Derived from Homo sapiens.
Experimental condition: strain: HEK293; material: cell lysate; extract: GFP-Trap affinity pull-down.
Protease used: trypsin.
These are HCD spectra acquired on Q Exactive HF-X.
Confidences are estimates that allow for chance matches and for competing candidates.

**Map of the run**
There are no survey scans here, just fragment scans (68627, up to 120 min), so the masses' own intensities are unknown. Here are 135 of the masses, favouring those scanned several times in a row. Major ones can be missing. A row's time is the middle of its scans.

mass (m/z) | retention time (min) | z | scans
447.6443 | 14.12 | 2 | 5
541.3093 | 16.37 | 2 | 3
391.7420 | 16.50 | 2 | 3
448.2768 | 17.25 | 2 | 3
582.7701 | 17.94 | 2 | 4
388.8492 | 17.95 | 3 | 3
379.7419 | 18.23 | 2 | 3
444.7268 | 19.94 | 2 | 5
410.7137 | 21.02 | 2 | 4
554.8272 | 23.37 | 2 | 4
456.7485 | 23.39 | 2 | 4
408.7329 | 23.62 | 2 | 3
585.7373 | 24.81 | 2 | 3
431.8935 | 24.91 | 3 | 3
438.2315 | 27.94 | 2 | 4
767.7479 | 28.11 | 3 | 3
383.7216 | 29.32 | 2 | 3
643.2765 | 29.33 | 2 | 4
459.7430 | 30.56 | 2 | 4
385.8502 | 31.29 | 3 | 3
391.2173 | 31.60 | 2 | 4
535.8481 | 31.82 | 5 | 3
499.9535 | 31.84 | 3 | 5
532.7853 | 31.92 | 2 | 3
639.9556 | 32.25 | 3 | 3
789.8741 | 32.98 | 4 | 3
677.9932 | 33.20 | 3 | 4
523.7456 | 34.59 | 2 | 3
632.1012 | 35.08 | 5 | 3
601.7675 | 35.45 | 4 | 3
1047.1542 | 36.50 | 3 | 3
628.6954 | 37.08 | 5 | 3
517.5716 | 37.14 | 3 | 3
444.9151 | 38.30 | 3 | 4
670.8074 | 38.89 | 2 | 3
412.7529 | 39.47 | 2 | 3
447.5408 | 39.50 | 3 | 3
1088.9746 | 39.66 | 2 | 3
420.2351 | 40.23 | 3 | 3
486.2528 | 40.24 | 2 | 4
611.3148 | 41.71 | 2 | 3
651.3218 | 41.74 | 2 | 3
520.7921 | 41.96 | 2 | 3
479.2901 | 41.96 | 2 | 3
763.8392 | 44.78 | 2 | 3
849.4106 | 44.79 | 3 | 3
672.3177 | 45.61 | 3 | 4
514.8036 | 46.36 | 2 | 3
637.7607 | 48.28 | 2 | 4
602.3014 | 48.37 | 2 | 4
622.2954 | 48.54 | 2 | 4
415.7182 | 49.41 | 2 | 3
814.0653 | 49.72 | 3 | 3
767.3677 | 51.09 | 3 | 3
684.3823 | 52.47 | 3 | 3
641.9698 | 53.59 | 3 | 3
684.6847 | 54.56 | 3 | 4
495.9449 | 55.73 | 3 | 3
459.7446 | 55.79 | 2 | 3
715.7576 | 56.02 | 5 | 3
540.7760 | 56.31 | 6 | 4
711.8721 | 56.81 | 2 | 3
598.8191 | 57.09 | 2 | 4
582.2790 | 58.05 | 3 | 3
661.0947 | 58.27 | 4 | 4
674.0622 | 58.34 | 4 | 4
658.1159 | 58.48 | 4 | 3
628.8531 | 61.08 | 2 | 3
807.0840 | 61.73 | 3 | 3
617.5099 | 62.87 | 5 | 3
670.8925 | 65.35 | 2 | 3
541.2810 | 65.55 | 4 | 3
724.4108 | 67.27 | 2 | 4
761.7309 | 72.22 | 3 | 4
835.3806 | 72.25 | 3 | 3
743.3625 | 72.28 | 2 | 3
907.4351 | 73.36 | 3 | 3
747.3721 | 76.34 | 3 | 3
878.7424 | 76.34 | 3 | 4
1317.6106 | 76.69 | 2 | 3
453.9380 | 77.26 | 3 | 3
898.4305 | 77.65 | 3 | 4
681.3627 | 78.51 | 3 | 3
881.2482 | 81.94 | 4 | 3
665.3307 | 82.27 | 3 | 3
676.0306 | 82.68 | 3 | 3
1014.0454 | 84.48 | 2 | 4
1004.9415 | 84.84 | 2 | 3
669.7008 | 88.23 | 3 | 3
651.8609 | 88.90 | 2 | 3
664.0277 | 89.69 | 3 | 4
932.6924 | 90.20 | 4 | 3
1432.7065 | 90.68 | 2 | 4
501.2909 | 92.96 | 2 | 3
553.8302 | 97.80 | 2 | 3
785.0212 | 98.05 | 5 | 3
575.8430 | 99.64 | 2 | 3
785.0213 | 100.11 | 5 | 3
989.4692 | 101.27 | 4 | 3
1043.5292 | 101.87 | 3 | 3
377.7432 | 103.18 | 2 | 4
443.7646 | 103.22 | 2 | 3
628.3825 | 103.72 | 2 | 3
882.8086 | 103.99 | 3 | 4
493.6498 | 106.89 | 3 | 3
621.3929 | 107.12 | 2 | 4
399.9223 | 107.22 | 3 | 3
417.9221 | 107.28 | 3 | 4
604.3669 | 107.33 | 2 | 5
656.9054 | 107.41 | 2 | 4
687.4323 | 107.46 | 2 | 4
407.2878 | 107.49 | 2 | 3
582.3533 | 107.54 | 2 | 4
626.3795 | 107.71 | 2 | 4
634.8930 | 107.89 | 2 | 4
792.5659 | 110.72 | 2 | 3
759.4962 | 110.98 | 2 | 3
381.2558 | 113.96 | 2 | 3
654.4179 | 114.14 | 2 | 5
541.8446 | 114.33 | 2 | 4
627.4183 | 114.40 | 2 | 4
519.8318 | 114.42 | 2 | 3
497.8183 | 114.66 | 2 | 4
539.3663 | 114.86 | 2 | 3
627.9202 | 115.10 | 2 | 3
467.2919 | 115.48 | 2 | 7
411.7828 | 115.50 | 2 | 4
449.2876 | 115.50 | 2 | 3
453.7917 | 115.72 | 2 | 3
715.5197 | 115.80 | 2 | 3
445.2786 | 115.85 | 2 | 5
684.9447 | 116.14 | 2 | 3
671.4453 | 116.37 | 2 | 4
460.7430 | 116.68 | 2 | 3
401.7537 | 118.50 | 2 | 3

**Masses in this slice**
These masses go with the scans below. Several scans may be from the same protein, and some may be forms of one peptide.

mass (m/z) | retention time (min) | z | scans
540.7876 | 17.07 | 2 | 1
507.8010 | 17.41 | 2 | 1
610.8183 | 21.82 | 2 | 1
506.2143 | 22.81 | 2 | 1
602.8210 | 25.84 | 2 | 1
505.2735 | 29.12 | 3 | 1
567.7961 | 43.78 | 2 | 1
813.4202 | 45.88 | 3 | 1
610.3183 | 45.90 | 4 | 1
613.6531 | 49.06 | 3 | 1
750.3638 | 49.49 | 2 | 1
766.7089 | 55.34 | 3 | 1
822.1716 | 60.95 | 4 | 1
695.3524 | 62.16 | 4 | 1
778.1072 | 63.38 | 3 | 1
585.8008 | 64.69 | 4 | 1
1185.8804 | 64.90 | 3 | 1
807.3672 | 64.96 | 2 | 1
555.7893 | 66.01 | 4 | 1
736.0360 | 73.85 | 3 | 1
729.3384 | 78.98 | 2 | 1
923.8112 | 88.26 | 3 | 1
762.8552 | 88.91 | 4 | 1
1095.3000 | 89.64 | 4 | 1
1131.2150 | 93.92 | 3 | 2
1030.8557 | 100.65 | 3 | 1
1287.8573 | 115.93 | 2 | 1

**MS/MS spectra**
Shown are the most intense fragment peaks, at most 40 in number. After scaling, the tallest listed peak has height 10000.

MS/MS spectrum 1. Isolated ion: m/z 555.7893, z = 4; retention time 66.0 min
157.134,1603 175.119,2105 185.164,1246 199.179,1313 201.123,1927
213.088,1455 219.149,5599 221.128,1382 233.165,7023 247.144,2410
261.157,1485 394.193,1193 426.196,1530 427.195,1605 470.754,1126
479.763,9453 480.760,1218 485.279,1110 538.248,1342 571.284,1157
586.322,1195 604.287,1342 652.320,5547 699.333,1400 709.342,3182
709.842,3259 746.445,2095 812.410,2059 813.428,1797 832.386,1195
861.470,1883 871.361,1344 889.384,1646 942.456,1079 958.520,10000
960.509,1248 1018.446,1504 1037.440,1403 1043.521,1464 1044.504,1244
Candidate: LFTFHADICTLPDTEKQIK
Chance of being right: 0.90
From: Albumin (ALB, P02769, Bos taurus), a common contaminant
Ion assignments: 233.165 a(2), 261.157 b(2), 470.754 y(8)-18^2, 479.763 y(8)^2, 571.284 y(15)^3, 699.333 internal PDTEKQ, 746.445 y(6), 832.386 b(7), 861.470 y(7), 958.520 y(8)

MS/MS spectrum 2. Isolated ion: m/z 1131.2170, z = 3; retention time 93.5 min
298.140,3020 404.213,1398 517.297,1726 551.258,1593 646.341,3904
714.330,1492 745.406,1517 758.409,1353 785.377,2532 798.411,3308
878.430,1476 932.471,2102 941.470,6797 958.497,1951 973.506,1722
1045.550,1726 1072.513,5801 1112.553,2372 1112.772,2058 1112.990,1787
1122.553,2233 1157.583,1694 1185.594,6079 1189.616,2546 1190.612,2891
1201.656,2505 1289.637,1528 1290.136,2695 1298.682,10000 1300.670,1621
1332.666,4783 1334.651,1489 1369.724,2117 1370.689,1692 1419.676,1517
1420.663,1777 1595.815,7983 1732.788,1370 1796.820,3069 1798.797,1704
Candidate: AERDELAGVMIFSTM[+15.9949]EPEAPDLDLVEIEQK
Chance of being right: 0.99
From: Sorting nexin-9 (SNX9, Q9Y5X1)
Ion assignments: 298.140 internal PEA, 404.213 y(3), 517.297 y(4), 646.341 y(5), 745.406 y(6), 785.377 b(7), 798.411 y(14)^2, 941.470 b(9), 973.506 y(8), 1072.513 b(10), 1185.594 b(11), 1298.682 y(11), 1332.666 b(12), 1369.724 y(12), 1419.676 b(13), 1595.815 y(14), 1796.820 b(16)

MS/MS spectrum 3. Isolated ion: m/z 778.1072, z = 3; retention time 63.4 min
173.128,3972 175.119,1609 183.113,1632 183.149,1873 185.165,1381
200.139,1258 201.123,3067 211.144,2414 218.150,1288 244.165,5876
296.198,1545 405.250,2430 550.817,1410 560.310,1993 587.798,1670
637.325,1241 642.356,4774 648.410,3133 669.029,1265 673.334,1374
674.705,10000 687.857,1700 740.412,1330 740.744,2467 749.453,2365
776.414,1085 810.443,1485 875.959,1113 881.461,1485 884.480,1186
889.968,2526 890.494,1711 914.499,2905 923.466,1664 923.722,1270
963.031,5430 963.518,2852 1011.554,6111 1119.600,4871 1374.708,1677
Candidate: IPLNKFPGFAKPGTEQYLLAK
Chance of being right: 0.60
From: Sorting nexin-9 (SNX9, Q9Y5X1), if the peptide is right
Ion assignments: 183.149 a(2), 200.139 y(2)-18, 201.123 y(2)-17, 211.144 b(2), 218.150 y(2), 560.310 y(10)^2, 740.412 y(20)^3, 740.744 y(20)^3 13C, 810.443 y(15)^2, 1119.600 y(10)

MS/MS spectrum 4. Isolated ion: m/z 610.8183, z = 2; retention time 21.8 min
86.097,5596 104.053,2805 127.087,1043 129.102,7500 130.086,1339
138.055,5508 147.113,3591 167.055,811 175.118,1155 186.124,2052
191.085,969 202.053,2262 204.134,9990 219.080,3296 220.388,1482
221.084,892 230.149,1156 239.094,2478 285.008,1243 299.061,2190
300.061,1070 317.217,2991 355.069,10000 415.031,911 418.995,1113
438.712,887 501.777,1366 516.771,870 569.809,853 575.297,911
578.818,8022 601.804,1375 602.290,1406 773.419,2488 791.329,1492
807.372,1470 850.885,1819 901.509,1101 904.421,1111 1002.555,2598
Candidate: AM[+15.9949]TKDNNLLGK
Chance of being right: 0.99
From: Heat shock cognate 71 kDa protein (HSPA8, P11142) (or a close relative)
Ion assignments: 86.097 imm L/I, 104.053 imm M, 129.102 y(1)-18, 130.086 y(1)-17, 147.113 y(1), 186.124 y(2)-18, 191.085 a(2), 204.134 y(2), 219.080 b(2), 230.149 internal TK, 317.217 y(3), 501.777 y(9)^2, 575.297 y(10)^2, 578.818 parent-64^2, 601.804 parent-18^2, 773.419 y(7), 791.329 b(7), 901.509 y(8), 904.421 b(8), 1002.555 y(9)

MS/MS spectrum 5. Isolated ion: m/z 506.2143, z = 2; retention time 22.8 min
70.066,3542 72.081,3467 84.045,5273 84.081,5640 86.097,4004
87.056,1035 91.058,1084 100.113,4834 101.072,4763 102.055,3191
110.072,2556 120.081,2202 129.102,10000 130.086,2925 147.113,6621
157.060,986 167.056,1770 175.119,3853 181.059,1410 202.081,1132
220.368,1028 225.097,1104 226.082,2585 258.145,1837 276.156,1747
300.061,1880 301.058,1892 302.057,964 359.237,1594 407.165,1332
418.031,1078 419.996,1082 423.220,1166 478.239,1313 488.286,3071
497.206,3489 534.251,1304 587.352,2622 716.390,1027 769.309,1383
Candidate: QNCDQFEK
Chance of being right: 0.99
From: Albumin (ALB, P02769, Bos taurus), a common contaminant
Ion assignments: 84.045 imm E-18, 84.081 imm K-17, 87.056 imm N, 101.072 a(1), 102.055 imm E, 120.081 imm F, 129.102 y(1)-18, 130.086 y(1)-17, 147.113 y(1), 225.097 b(2)-18, 226.082 b(2)-17, 258.145 y(2)-18, 276.156 y(2), 423.220 y(3), 497.206 parent-18^2, 534.251 y(4)-17, 769.309 y(6)

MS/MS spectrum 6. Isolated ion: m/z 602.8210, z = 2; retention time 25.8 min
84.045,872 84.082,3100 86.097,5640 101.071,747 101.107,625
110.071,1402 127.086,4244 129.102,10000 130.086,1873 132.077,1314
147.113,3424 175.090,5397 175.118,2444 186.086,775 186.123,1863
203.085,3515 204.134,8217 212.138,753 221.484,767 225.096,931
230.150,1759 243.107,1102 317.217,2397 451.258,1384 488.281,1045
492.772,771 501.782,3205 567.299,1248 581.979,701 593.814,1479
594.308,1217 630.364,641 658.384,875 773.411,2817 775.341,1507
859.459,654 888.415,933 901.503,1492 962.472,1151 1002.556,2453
Relative to scan 4, this peptide measures about 15.99 Da lighter. The peaks in common include that scan's y(1), y(2), y(3), y(7), y(8), y(9) and y(9)^2. Shifted by that mass, divided by the ion's charge: that scan's b(2) to 203.085, b(7) to 775.341, b(8) to 888.415, y(10)^2 to 567.299.
Candidate: AMTKDNNLLGK
Chance of being right: 0.99
From: Heat shock cognate 71 kDa protein (HSPA8, P11142) (or a close relative)
Ion assignments: 84.082 imm K-17, 86.097 imm L/I, 101.107 imm K, 129.102 y(1)-18, 130.086 y(1)-17, 147.113 y(1), 175.090 a(2), 186.123 y(2)-18, 203.085 b(2), 204.134 y(2), 212.138 internal TK-18, 230.150 internal TK, 317.217 y(3), 451.258 y(8)^2, 492.772 y(9)-18^2, 501.782 y(9)^2, 567.299 y(10)^2, 593.814 parent-18^2, 594.308 parent-17^2, 658.384 y(6), 773.411 y(7), 775.341 b(7), 888.415 b(8), 901.503 y(8), 1002.556 y(9)

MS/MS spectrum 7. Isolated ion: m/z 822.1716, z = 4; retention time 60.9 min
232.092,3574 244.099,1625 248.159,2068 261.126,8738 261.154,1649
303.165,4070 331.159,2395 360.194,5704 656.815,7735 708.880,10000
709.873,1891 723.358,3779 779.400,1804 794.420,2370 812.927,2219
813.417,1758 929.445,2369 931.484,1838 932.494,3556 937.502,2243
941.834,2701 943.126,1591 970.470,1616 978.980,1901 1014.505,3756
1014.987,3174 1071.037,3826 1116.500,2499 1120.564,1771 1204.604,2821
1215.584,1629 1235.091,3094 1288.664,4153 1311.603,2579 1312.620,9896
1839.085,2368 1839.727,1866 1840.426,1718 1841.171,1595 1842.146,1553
Candidate: IM[+15.9949]VVGSTINDVLAVNTPKDAAQQDAKAEENK
Chance of being right: 0.90
From: Ubiquitin domain-containing protein UBFD1 (UBFD1, O14562)
Ion assignments: 261.126 b(2), 261.154 y(2), 360.194 b(3), 929.445 y(17)^2, 931.484 b(9), 943.126 y(27)^3, 970.470 y(18)-17^2, 978.980 y(18)^2, 1014.505 y(19)^2, 1071.037 y(20)^2, 1120.564 y(21)^2, 1235.091 y(23)^2

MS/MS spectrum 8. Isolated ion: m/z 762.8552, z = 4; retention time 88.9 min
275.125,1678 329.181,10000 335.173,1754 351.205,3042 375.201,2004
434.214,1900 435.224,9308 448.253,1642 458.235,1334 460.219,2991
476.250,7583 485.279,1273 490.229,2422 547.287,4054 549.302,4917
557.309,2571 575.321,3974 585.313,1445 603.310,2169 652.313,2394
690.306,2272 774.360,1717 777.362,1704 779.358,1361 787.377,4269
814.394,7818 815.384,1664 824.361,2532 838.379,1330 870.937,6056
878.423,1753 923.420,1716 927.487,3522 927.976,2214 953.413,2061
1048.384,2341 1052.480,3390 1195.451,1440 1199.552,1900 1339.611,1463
Candidate: QM[+15.9949]E[-18.0106]VCEVCGAFLIVGDAQSRVDDHLMGK
Chance of being right: 0.20
Not ruled out: QM[+15.9949]EVCE[-18.0106]VCGAFLIVGDAQSRVDDHLMGK, probability 0.20
From: Luc7-like protein 3 (LUC7L3, O95232), if the peptide is right
Ion assignments, assuming the first: 335.173 y(3), 448.253 y(4), 458.235 internal SRVD, 585.313 y(5), 814.394 y(15)^2, 870.937 y(16)^2, 927.487 y(17)^2, 1048.384 b(10), 1195.451 b(11)

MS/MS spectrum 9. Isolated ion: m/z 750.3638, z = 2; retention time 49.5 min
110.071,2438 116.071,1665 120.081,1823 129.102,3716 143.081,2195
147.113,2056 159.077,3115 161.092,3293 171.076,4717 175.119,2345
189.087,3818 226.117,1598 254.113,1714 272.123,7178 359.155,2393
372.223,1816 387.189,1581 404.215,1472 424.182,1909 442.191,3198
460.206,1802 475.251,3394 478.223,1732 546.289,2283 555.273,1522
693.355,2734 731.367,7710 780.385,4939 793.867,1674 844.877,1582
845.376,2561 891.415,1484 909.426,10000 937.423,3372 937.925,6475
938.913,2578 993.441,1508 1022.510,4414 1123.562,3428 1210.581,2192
Candidate: STTSTIESFAAQEK
Chance of being right: 0.99
From: Luc7-like protein 3 (LUC7L3, O95232)
Ion assignments: 120.081 imm F, 129.102 y(1)-18, 143.081 internal AA, 147.113 y(1), 161.092 a(2), 171.076 b(2)-18, 189.087 b(2), 272.123 b(3)-18, 359.155 b(4)-18, 387.189 y(3)-17, 404.215 y(3), 460.206 b(5)-18, 475.251 y(4), 478.223 b(5), 546.289 y(5), 693.355 y(6), 780.385 y(7), 891.415 y(8)-18, 909.426 y(8), 1022.510 y(9), 1123.562 y(10), 1210.581 y(11)

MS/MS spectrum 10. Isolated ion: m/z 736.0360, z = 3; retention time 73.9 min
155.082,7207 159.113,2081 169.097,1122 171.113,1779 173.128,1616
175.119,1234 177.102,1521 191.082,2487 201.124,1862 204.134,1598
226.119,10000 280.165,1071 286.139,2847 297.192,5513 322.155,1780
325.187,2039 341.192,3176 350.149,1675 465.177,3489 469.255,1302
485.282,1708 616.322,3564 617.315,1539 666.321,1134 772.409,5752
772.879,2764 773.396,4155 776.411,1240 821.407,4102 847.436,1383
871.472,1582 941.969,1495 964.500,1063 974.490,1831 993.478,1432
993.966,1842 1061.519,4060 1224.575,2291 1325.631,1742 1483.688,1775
Candidate: GPAVGIDLGTTYSCVGVFQHGK
Chance of being right: 0.99
From: Heat shock cognate 71 kDa protein (HSPA8, P11142)
Ion assignments: 155.082 b(2), 169.097 internal PA, 171.113 internal AV, 204.134 y(2), 226.119 b(3), 286.139 internal GID, 297.192 a(4), 325.187 b(4), 341.192 y(3), 469.255 y(4), 616.322 y(5), 772.409 y(7), 871.472 y(8), 964.500 b(11)-18, 974.490 y(9), 993.478 b(20)-17^2, 1061.519 y(10), 1224.575 y(11), 1325.631 y(12), 1483.688 y(14)

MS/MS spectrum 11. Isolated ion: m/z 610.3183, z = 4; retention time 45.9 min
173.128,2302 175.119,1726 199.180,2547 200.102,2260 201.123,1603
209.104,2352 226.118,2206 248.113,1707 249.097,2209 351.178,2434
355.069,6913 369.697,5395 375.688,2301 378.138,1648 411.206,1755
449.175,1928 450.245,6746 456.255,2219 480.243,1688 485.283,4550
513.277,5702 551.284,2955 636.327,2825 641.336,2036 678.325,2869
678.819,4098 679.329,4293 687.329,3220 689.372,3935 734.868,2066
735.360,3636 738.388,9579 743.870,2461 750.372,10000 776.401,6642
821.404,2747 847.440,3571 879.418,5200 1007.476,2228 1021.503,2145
Candidate: QHEAPSNRPLNELLTPQGPSPR
Chance of being right: 0.90
From: Serine/threonine-protein kinase A-Raf (ARAF, P10398)
Ion assignments: 175.119 y(1), 248.113 b(2)-18, 249.097 b(2)-17, 369.697 y(7)^2, 378.138 b(3)-17, 449.175 b(4)-17, 456.255 y(4), 513.277 y(5), 641.336 y(6), 678.325 b(12)-18^2, 678.819 b(12)-17^2, 687.329 b(12)^2, 734.868 b(13)-18^2, 735.360 b(13)-17^2, 738.388 y(7), 743.870 b(13)^2
Further peaks fit a co-eluting peptide: AHAAVWNAQEAQADFAK (3+), giving 209.104 b(2), 351.178 b(4), 450.245 b(5), 480.243 y(4), 551.284 y(5), 636.327 b(6), 750.372 y(7), 821.404 b(8), 879.418 y(8), 1007.476 y(9)

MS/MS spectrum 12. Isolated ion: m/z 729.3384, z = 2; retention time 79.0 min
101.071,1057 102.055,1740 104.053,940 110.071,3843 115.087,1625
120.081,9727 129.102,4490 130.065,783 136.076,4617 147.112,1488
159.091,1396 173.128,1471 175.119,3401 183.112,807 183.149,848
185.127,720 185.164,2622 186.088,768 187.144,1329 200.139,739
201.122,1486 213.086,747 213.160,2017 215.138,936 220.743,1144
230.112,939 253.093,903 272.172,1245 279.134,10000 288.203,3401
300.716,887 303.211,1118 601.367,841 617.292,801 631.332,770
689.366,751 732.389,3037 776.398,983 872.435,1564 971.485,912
Candidate: no reliable match

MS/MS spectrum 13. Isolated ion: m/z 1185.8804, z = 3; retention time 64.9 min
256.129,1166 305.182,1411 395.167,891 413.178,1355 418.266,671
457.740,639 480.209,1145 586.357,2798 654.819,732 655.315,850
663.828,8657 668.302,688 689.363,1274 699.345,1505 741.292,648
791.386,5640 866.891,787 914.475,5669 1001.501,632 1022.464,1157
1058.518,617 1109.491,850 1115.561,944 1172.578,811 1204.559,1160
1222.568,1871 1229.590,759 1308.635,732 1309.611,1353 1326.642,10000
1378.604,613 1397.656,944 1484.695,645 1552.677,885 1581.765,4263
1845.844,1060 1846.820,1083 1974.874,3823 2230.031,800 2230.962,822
Candidate: [+42.0106]-AEPSAATQSHSISSSSFGAEPSAPGGGGSPGACPALGTK
Chance of being right: 0.99
From: Reticulon-3 (RTN3, O95197)
Ion assignments: 256.129 internal PSA, 305.182 y(3), 413.178 internal PGGGGS, 418.266 y(4), 457.740 y(10)^2, 480.209 b(5)-18, 586.357 y(6), 654.819 y(16)-18^2, 655.315 b(13)^2, 663.828 y(16)^2, 689.363 y(7), 699.345 y(17)^2, 791.386 y(19)^2, 914.475 y(10), 1001.501 y(11), 1022.464 b(10), 1058.518 y(12), 1109.491 b(11), 1115.561 y(13), 1172.578 y(14), 1204.559 b(12)-18, 1222.568 b(12), 1229.590 y(15), 1308.635 y(16)-18, 1309.611 b(13), 1326.642 y(16), 1378.604 b(14)-18, 1484.695 y(18), 1552.677 b(16)-18, 1581.765 y(19), 1845.844 b(19), 1974.874 b(20), 2230.031 b(23)

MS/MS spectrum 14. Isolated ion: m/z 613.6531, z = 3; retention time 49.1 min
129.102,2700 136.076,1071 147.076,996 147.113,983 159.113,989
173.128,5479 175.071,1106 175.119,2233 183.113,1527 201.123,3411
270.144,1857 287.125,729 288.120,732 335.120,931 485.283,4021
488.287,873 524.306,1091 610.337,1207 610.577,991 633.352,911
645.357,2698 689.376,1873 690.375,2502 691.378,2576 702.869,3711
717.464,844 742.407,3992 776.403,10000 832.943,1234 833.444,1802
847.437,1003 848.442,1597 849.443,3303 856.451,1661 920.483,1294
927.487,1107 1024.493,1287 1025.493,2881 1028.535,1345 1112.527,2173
Candidate: SSIFDADEEKSKLLTR
Chance of being right: 0.90
From: ADP-ribosylation factor-binding protein GGA2 (GGA2, Q9UJY4)
Ion assignments: 147.076 a(2), 175.071 b(2), 175.119 y(1), 270.144 b(3)-18, 645.357 y(11)^2, 702.869 y(12)^2, 717.464 y(6), 776.403 y(13)^2, 832.943 y(14)^2, 833.444 y(14)^2 13C

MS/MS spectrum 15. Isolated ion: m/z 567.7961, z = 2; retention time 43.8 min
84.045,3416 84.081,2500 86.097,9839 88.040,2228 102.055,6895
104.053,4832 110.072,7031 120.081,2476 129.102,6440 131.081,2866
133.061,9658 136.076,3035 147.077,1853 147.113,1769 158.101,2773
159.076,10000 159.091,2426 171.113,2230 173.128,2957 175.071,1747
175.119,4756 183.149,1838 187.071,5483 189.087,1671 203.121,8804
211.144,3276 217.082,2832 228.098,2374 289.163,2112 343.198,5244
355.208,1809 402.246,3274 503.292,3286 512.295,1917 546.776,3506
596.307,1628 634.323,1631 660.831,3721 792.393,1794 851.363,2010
Candidate: ASSSSMKIPLN
Chance of being right: 0.40
From: Sorting nexin-9 (SNX9, Q9Y5X1), if the peptide is right
Ion assignments: 84.081 imm K-17, 86.097 imm L/I, 104.053 imm M, 131.081 a(2), 133.061 y(1), 159.076 b(2), 228.098 b(3)-18, 343.198 y(3), 792.393 b(8)

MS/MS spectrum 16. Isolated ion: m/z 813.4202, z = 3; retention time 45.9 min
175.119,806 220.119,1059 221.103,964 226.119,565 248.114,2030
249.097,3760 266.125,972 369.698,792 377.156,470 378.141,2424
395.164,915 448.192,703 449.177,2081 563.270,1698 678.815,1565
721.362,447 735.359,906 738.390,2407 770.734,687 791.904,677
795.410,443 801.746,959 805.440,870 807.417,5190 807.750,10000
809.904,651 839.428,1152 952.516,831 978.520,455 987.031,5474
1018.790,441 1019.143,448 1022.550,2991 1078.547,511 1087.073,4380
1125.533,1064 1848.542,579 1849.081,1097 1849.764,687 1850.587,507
Same neutral mass as scan 11, in a different charge state and at about the same time. The peaks in common include scan 11's y(1), y(7) and y(7)^2.
Candidate: QHEAPSNRPLNELLTPQGPSPR
Chance of being right: 0.90
From: Serine/threonine-protein kinase A-Raf (ARAF, P10398)
Ion assignments: 175.119 y(1), 220.119 y(4)-17^2, 226.119 internal PQ, 248.114 b(2)-18, 249.097 b(2)-17, 266.125 b(2), 369.698 y(7)^2, 377.156 b(3)-18, 378.141 b(3)-17, 395.164 b(3), 448.192 b(4)-18, 449.177 b(4)-17, 678.815 b(12)-17^2, 721.362 y(7)-17, 735.359 b(13)-17^2, 738.390 y(7), 770.734 y(21)^3, 791.904 b(14)-17^2, 807.417 parent-18^3, 807.750 parent-17^3, 839.428 y(8), 952.516 y(9), 978.520 y(18)-17^2, 987.031 y(18)^2, 1022.550 y(19)^2, 1078.547 y(20)-17^2, 1087.073 y(20)^2

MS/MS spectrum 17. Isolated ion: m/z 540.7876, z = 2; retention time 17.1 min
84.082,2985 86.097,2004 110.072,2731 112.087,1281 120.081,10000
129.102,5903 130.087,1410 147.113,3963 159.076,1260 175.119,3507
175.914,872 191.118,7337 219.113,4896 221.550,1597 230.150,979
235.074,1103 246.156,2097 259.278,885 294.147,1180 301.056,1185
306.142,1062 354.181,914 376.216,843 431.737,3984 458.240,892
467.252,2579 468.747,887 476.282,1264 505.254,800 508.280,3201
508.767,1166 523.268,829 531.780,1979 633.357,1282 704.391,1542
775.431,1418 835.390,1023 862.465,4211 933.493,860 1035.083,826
Candidate: FASAAKEGATK
Chance of being right: 0.99
From: ADP-ribosylation factor GTPase-activating protein 1 (ARFGAP1, Q8N6T3)
Ion assignments: 84.082 imm K-17, 120.081 imm F, 129.102 y(1)-18, 130.087 y(1)-17, 147.113 y(1), 159.076 internal AS, 191.118 a(2), 219.113 b(2), 230.150 y(2)-18, 306.142 b(3), 376.216 y(4), 431.737 y(9)^2, 458.240 y(10)-18^2, 467.252 y(10)^2, 505.254 y(5), 531.780 parent-18^2, 633.357 y(6), 704.391 y(7), 775.431 y(8), 862.465 y(9), 933.493 y(10)

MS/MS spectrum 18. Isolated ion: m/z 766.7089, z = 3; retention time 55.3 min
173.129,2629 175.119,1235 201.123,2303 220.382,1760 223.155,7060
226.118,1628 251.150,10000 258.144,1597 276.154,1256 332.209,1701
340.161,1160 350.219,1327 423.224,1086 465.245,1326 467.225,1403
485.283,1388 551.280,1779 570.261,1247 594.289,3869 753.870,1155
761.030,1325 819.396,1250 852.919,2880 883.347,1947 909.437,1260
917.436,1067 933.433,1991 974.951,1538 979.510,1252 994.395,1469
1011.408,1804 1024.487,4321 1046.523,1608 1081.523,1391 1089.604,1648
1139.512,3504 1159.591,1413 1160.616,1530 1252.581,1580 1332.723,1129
Candidate: HLVDEPQNLIKQNCDQFEK
Chance of being right: 0.99
From: Albumin (ALB, P02769, Bos taurus), a common contaminant
Ion assignments: 223.155 a(2), 226.118 internal PQ, 251.150 b(2), 258.144 y(2)-18, 276.154 y(2), 332.209 b(3)-18, 340.161 internal PQN, 350.219 b(3), 423.224 y(3), 465.245 b(4), 467.225 b(8)^2, 551.280 y(4), 570.261 y(9)^2, 594.289 b(5), 761.030 parent-17^3, 819.396 b(7), 852.919 y(14)^2, 883.347 y(7), 917.436 y(15)^2, 933.433 b(8), 974.951 y(16)^2, 994.395 y(8)-17, 1011.408 y(8), 1024.487 y(17)^2, 1046.523 b(9), 1139.512 y(9), 1159.591 b(10), 1252.581 y(10)

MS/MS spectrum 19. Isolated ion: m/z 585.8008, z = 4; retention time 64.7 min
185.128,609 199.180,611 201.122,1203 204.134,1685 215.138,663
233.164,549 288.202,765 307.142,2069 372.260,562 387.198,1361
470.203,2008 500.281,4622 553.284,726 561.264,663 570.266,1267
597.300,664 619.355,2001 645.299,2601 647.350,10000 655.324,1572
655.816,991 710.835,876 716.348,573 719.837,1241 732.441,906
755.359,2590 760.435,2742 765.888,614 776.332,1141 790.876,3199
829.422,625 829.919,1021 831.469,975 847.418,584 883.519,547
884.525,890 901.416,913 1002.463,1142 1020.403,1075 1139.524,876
Candidate: RTELFIAAEGIHTGQFVYCGK
Chance of being right: 0.99
From: Large ribosomal subunit protein uL2 (RPL8, P62917)
Ion assignments: 185.128 internal IA, 204.134 y(2), 307.142 y(3), 387.198 b(3), 470.203 y(4), 500.281 b(4), 561.264 y(10)-18^2, 570.266 y(10)^2, 619.355 a(5), 647.350 b(5), 655.324 y(12)^2, 710.835 y(13)-18^2, 716.348 y(6), 719.837 y(13)^2, 732.441 a(6), 755.359 y(14)^2, 760.435 b(6), 790.876 y(15)^2, 831.469 b(7), 847.418 y(16)^2, 901.416 y(8), 1002.463 y(9), 1139.524 y(10)

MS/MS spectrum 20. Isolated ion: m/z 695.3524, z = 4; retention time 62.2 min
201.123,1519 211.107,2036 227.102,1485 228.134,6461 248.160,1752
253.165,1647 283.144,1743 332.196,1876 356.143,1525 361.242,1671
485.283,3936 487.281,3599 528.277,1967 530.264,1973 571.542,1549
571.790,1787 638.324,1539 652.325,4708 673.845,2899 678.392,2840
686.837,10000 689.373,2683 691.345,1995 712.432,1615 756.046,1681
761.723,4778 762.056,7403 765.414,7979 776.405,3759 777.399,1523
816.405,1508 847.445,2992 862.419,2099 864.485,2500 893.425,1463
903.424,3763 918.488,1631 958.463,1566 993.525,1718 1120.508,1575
Candidate: VQVEYKGETKSFYPEEVSSMVLTK
Chance of being right: 0.90
From: Heat shock cognate 71 kDa protein (HSPA8, P11142)
Ion assignments: 211.107 b(2)-17, 228.134 b(2), 248.160 y(2), 356.143 internal PEE, 361.242 y(3), 678.392 y(6), 765.414 y(7), 847.445 y(8)-17, 864.485 y(8), 893.425 b(15)^2, 993.525 y(9)

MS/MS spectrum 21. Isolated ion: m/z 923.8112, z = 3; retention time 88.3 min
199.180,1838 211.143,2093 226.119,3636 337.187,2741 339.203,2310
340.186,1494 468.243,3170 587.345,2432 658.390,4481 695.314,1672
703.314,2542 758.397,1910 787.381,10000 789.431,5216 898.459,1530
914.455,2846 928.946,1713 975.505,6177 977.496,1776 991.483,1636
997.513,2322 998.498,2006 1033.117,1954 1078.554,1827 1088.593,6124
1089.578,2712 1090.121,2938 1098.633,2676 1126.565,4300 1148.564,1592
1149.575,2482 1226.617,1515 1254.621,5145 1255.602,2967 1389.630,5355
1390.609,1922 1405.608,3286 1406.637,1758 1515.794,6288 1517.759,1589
Candidate: TRWSGAQPLEQPSGSVLWMAAEVIR
Chance of being right: 0.90
From: Serine/threonine-protein kinase A-Raf (ARAF, P10398)
Ion assignments: 211.143 internal PL, 226.119 internal QP, 339.203 internal QPL, 340.186 internal PLE, 468.243 internal QPLE, 587.345 y(5), 658.390 y(6), 758.397 y(14)^2, 787.381 b(7), 789.431 y(7), 975.505 y(8), 997.513 b(9), 1088.593 y(9), 1126.565 b(10), 1226.617 a(11), 1254.621 b(11), 1515.794 y(14)

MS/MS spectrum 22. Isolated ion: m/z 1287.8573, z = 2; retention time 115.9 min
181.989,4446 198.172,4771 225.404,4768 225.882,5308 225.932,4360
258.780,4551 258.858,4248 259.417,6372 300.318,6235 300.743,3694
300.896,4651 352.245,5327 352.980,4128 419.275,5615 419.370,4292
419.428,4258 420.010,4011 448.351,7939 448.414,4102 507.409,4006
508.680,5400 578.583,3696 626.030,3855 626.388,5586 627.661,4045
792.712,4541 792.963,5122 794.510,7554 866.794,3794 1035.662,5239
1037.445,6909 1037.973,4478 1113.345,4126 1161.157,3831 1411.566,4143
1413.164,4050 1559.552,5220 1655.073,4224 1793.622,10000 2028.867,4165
Candidate: no reliable match

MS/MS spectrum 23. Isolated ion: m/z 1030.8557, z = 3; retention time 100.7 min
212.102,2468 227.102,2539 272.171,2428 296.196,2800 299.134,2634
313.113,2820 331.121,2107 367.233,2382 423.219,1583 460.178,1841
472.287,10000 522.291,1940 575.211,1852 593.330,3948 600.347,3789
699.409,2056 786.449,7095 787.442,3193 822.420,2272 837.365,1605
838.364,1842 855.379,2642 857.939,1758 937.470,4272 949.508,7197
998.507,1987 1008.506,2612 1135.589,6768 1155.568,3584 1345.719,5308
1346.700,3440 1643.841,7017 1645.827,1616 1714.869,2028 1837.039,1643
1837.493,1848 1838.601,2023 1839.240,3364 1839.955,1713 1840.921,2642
Candidate: NDTFYLTPEPVVAPNSPIWYSVQPISR
Chance of being right: 0.90
From: Transcriptional regulator QRICH1 (QRICH1, Q2TAL8)
Ion assignments: 212.102 internal PN, 227.102 internal PE, 296.196 internal PVV, 299.134 internal PNS, 313.113 b(3)-18, 331.121 b(3), 367.233 internal PVVA, 423.219 internal PEPV, 460.178 b(4)-18, 472.287 y(4), 522.291 internal PEPVV, 600.347 y(5), 699.409 y(6), 786.449 y(7), 822.420 y(14)^2, 837.365 b(7)-18, 838.364 b(7)-17, 855.379 b(7), 857.939 y(15)^2, 949.508 y(8), 1135.589 y(9), 1345.719 y(11), 1643.841 y(14), 1714.869 y(15)

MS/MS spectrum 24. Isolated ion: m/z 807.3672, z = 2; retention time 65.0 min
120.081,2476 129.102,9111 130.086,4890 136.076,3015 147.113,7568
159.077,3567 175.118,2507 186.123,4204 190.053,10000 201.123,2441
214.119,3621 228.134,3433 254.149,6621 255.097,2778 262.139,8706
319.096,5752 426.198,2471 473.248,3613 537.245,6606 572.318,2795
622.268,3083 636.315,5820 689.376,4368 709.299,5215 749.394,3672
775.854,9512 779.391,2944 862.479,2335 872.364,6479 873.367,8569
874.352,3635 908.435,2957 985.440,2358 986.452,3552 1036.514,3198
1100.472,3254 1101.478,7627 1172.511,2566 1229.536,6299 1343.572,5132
Candidate: no confident match

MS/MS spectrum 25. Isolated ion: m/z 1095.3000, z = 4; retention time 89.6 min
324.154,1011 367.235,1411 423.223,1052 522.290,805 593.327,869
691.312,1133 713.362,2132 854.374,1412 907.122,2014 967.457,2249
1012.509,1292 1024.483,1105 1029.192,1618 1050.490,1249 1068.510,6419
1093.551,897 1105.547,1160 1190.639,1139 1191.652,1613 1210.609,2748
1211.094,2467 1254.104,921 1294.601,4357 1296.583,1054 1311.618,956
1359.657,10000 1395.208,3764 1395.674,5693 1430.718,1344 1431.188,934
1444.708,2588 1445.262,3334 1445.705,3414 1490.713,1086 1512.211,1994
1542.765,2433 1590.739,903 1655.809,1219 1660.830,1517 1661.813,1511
Candidate: GRNDTFYLTPEPVVAPNSPIWYSVQPISREQMGQMLTR
Chance of being right: 0.90
From: Transcriptional regulator QRICH1 (QRICH1, Q2TAL8)
Ion assignments: 324.154 internal PEP, 423.223 internal PEPV, 522.290 internal PEPVV, 593.327 internal PEPVVA, 691.312 b(6), 854.374 b(7), 967.457 b(8), 1012.509 y(17)^2, 1050.490 b(9)-18, 1068.510 b(9), 1105.547 y(18)^2, 1210.609 y(20)^2, 1254.104 y(21)^2, 1294.601 b(11), 1359.657 y(23)^2, 1395.208 y(24)^2, 1444.708 y(25)^2, 1490.713 b(13), 1542.765 y(27)^2, 1655.809 y(29)^2, 1660.830 b(15)

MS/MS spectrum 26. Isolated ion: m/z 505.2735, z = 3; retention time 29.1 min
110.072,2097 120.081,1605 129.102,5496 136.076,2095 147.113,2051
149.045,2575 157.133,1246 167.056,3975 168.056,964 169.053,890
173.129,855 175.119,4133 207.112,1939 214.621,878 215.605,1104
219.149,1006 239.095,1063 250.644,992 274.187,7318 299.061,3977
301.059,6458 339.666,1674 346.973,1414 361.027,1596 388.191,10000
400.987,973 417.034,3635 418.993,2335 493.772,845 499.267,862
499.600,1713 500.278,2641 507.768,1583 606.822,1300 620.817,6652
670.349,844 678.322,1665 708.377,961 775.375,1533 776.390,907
Candidate: RDRVEASSLPEVR
Chance of being right: 0.90
From: La-related protein 7 (LARP7, Q4G0J3)
Ion assignments: 175.119 y(1), 214.621 b(3)^2, 250.644 y(4)^2, 274.187 y(2), 499.267 parent-18^3, 499.600 parent-17^3, 500.278 y(4), 507.768 b(9)^2, 620.817 b(11)^2, 670.349 b(12)^2

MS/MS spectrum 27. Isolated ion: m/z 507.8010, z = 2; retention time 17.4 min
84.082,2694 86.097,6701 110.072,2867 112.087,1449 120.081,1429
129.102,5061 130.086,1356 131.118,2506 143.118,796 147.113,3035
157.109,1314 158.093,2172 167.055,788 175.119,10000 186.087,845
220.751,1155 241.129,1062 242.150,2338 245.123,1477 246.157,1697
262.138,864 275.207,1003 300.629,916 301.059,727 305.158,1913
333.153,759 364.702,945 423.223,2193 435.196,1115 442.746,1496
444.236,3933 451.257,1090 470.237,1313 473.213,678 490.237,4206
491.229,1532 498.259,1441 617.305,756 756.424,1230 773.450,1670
Candidate: no reliable match

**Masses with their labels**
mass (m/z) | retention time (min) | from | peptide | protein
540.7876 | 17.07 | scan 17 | FASAAKEGATK | ARFGAP1
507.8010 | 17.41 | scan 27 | unlabelled | -
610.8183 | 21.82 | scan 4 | AM[+15.9949]TKDNNLLGK | HSPA8 (or a close relative)
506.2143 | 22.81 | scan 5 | QNCDQFEK | ALB of Bos taurus, a contaminant
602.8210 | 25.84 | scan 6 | AMTKDNNLLGK | HSPA8 (or a close relative)
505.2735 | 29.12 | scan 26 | RDRVEASSLPEVR | LARP7
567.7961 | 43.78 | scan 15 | ASSSSMKIPLN (only a guess) | SNX9, if the peptide is right
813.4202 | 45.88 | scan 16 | QHEAPSNRPLNELLTPQGPSPR | ARAF
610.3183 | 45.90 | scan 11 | QHEAPSNRPLNELLTPQGPSPR | ARAF
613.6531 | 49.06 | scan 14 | SSIFDADEEKSKLLTR | GGA2
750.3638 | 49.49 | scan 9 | STTSTIESFAAQEK | LUC7L3
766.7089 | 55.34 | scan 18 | HLVDEPQNLIKQNCDQFEK | ALB of Bos taurus, a contaminant
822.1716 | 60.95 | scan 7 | IM[+15.9949]VVGSTINDVLAVNTPKDAAQQDAKAEENK | UBFD1
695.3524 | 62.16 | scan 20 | VQVEYKGETKSFYPEEVSSMVLTK | HSPA8
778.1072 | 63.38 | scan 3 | IPLNKFPGFAKPGTEQYLLAK (uncertain) | SNX9, if the peptide is right
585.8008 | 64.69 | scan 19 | RTELFIAAEGIHTGQFVYCGK | RPL8
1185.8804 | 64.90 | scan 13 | [+42.0106]-AEPSAATQSHSISSSSFGAEPSAPGGGGSPGACPALGTK | RTN3
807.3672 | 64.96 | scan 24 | unlabelled | -
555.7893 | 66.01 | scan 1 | LFTFHADICTLPDTEKQIK | ALB of Bos taurus, a contaminant
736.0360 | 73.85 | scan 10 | GPAVGIDLGTTYSCVGVFQHGK | HSPA8
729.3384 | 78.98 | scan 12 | unlabelled | -
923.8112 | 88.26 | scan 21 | TRWSGAQPLEQPSGSVLWMAAEVIR | ARAF
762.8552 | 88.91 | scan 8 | QM[+15.9949]E[-18.0106]VCEVCGAFLIVGDAQSRVDDHLMGK (only a guess) | LUC7L3, if the peptide is right
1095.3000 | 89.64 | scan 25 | GRNDTFYLTPEPVVAPNSPIWYSVQPISREQMGQMLTR | QRICH1
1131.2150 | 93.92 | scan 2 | AERDELAGVMIFSTM[+15.9949]EPEAPDLDLVEIEQK | SNX9
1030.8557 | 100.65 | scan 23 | NDTFYLTPEPVVAPNSPIWYSVQPISR | QRICH1
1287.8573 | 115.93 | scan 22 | unlabelled | -

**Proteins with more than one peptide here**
- Scans 1, 5 and 18: 3 peptides of Albumin (ALB, P02769, Bos taurus), a common contaminant. These scans cover residues 402-420 and 529-547 of its 607 residues.
- Scans 4, 6, 10 and 20: 3 peptides of Heat shock cognate 71 kDa protein (HSPA8, P11142). These scans cover residues 4-25, 103-126 and 448-458 of its 646 residues. 1 of the peptides could also come from a close relative.
- Scans 11, 16 and 21: 2 peptides of Serine/threonine-protein kinase A-Raf (ARAF, P10398). These scans cover residues 167-188 and 455-479 of its 606 residues.
- Scans 23 and 25: 2 peptides of Transcriptional regulator QRICH1 (QRICH1, Q2TAL8). These scans cover residues 719-756 of its 776 residues.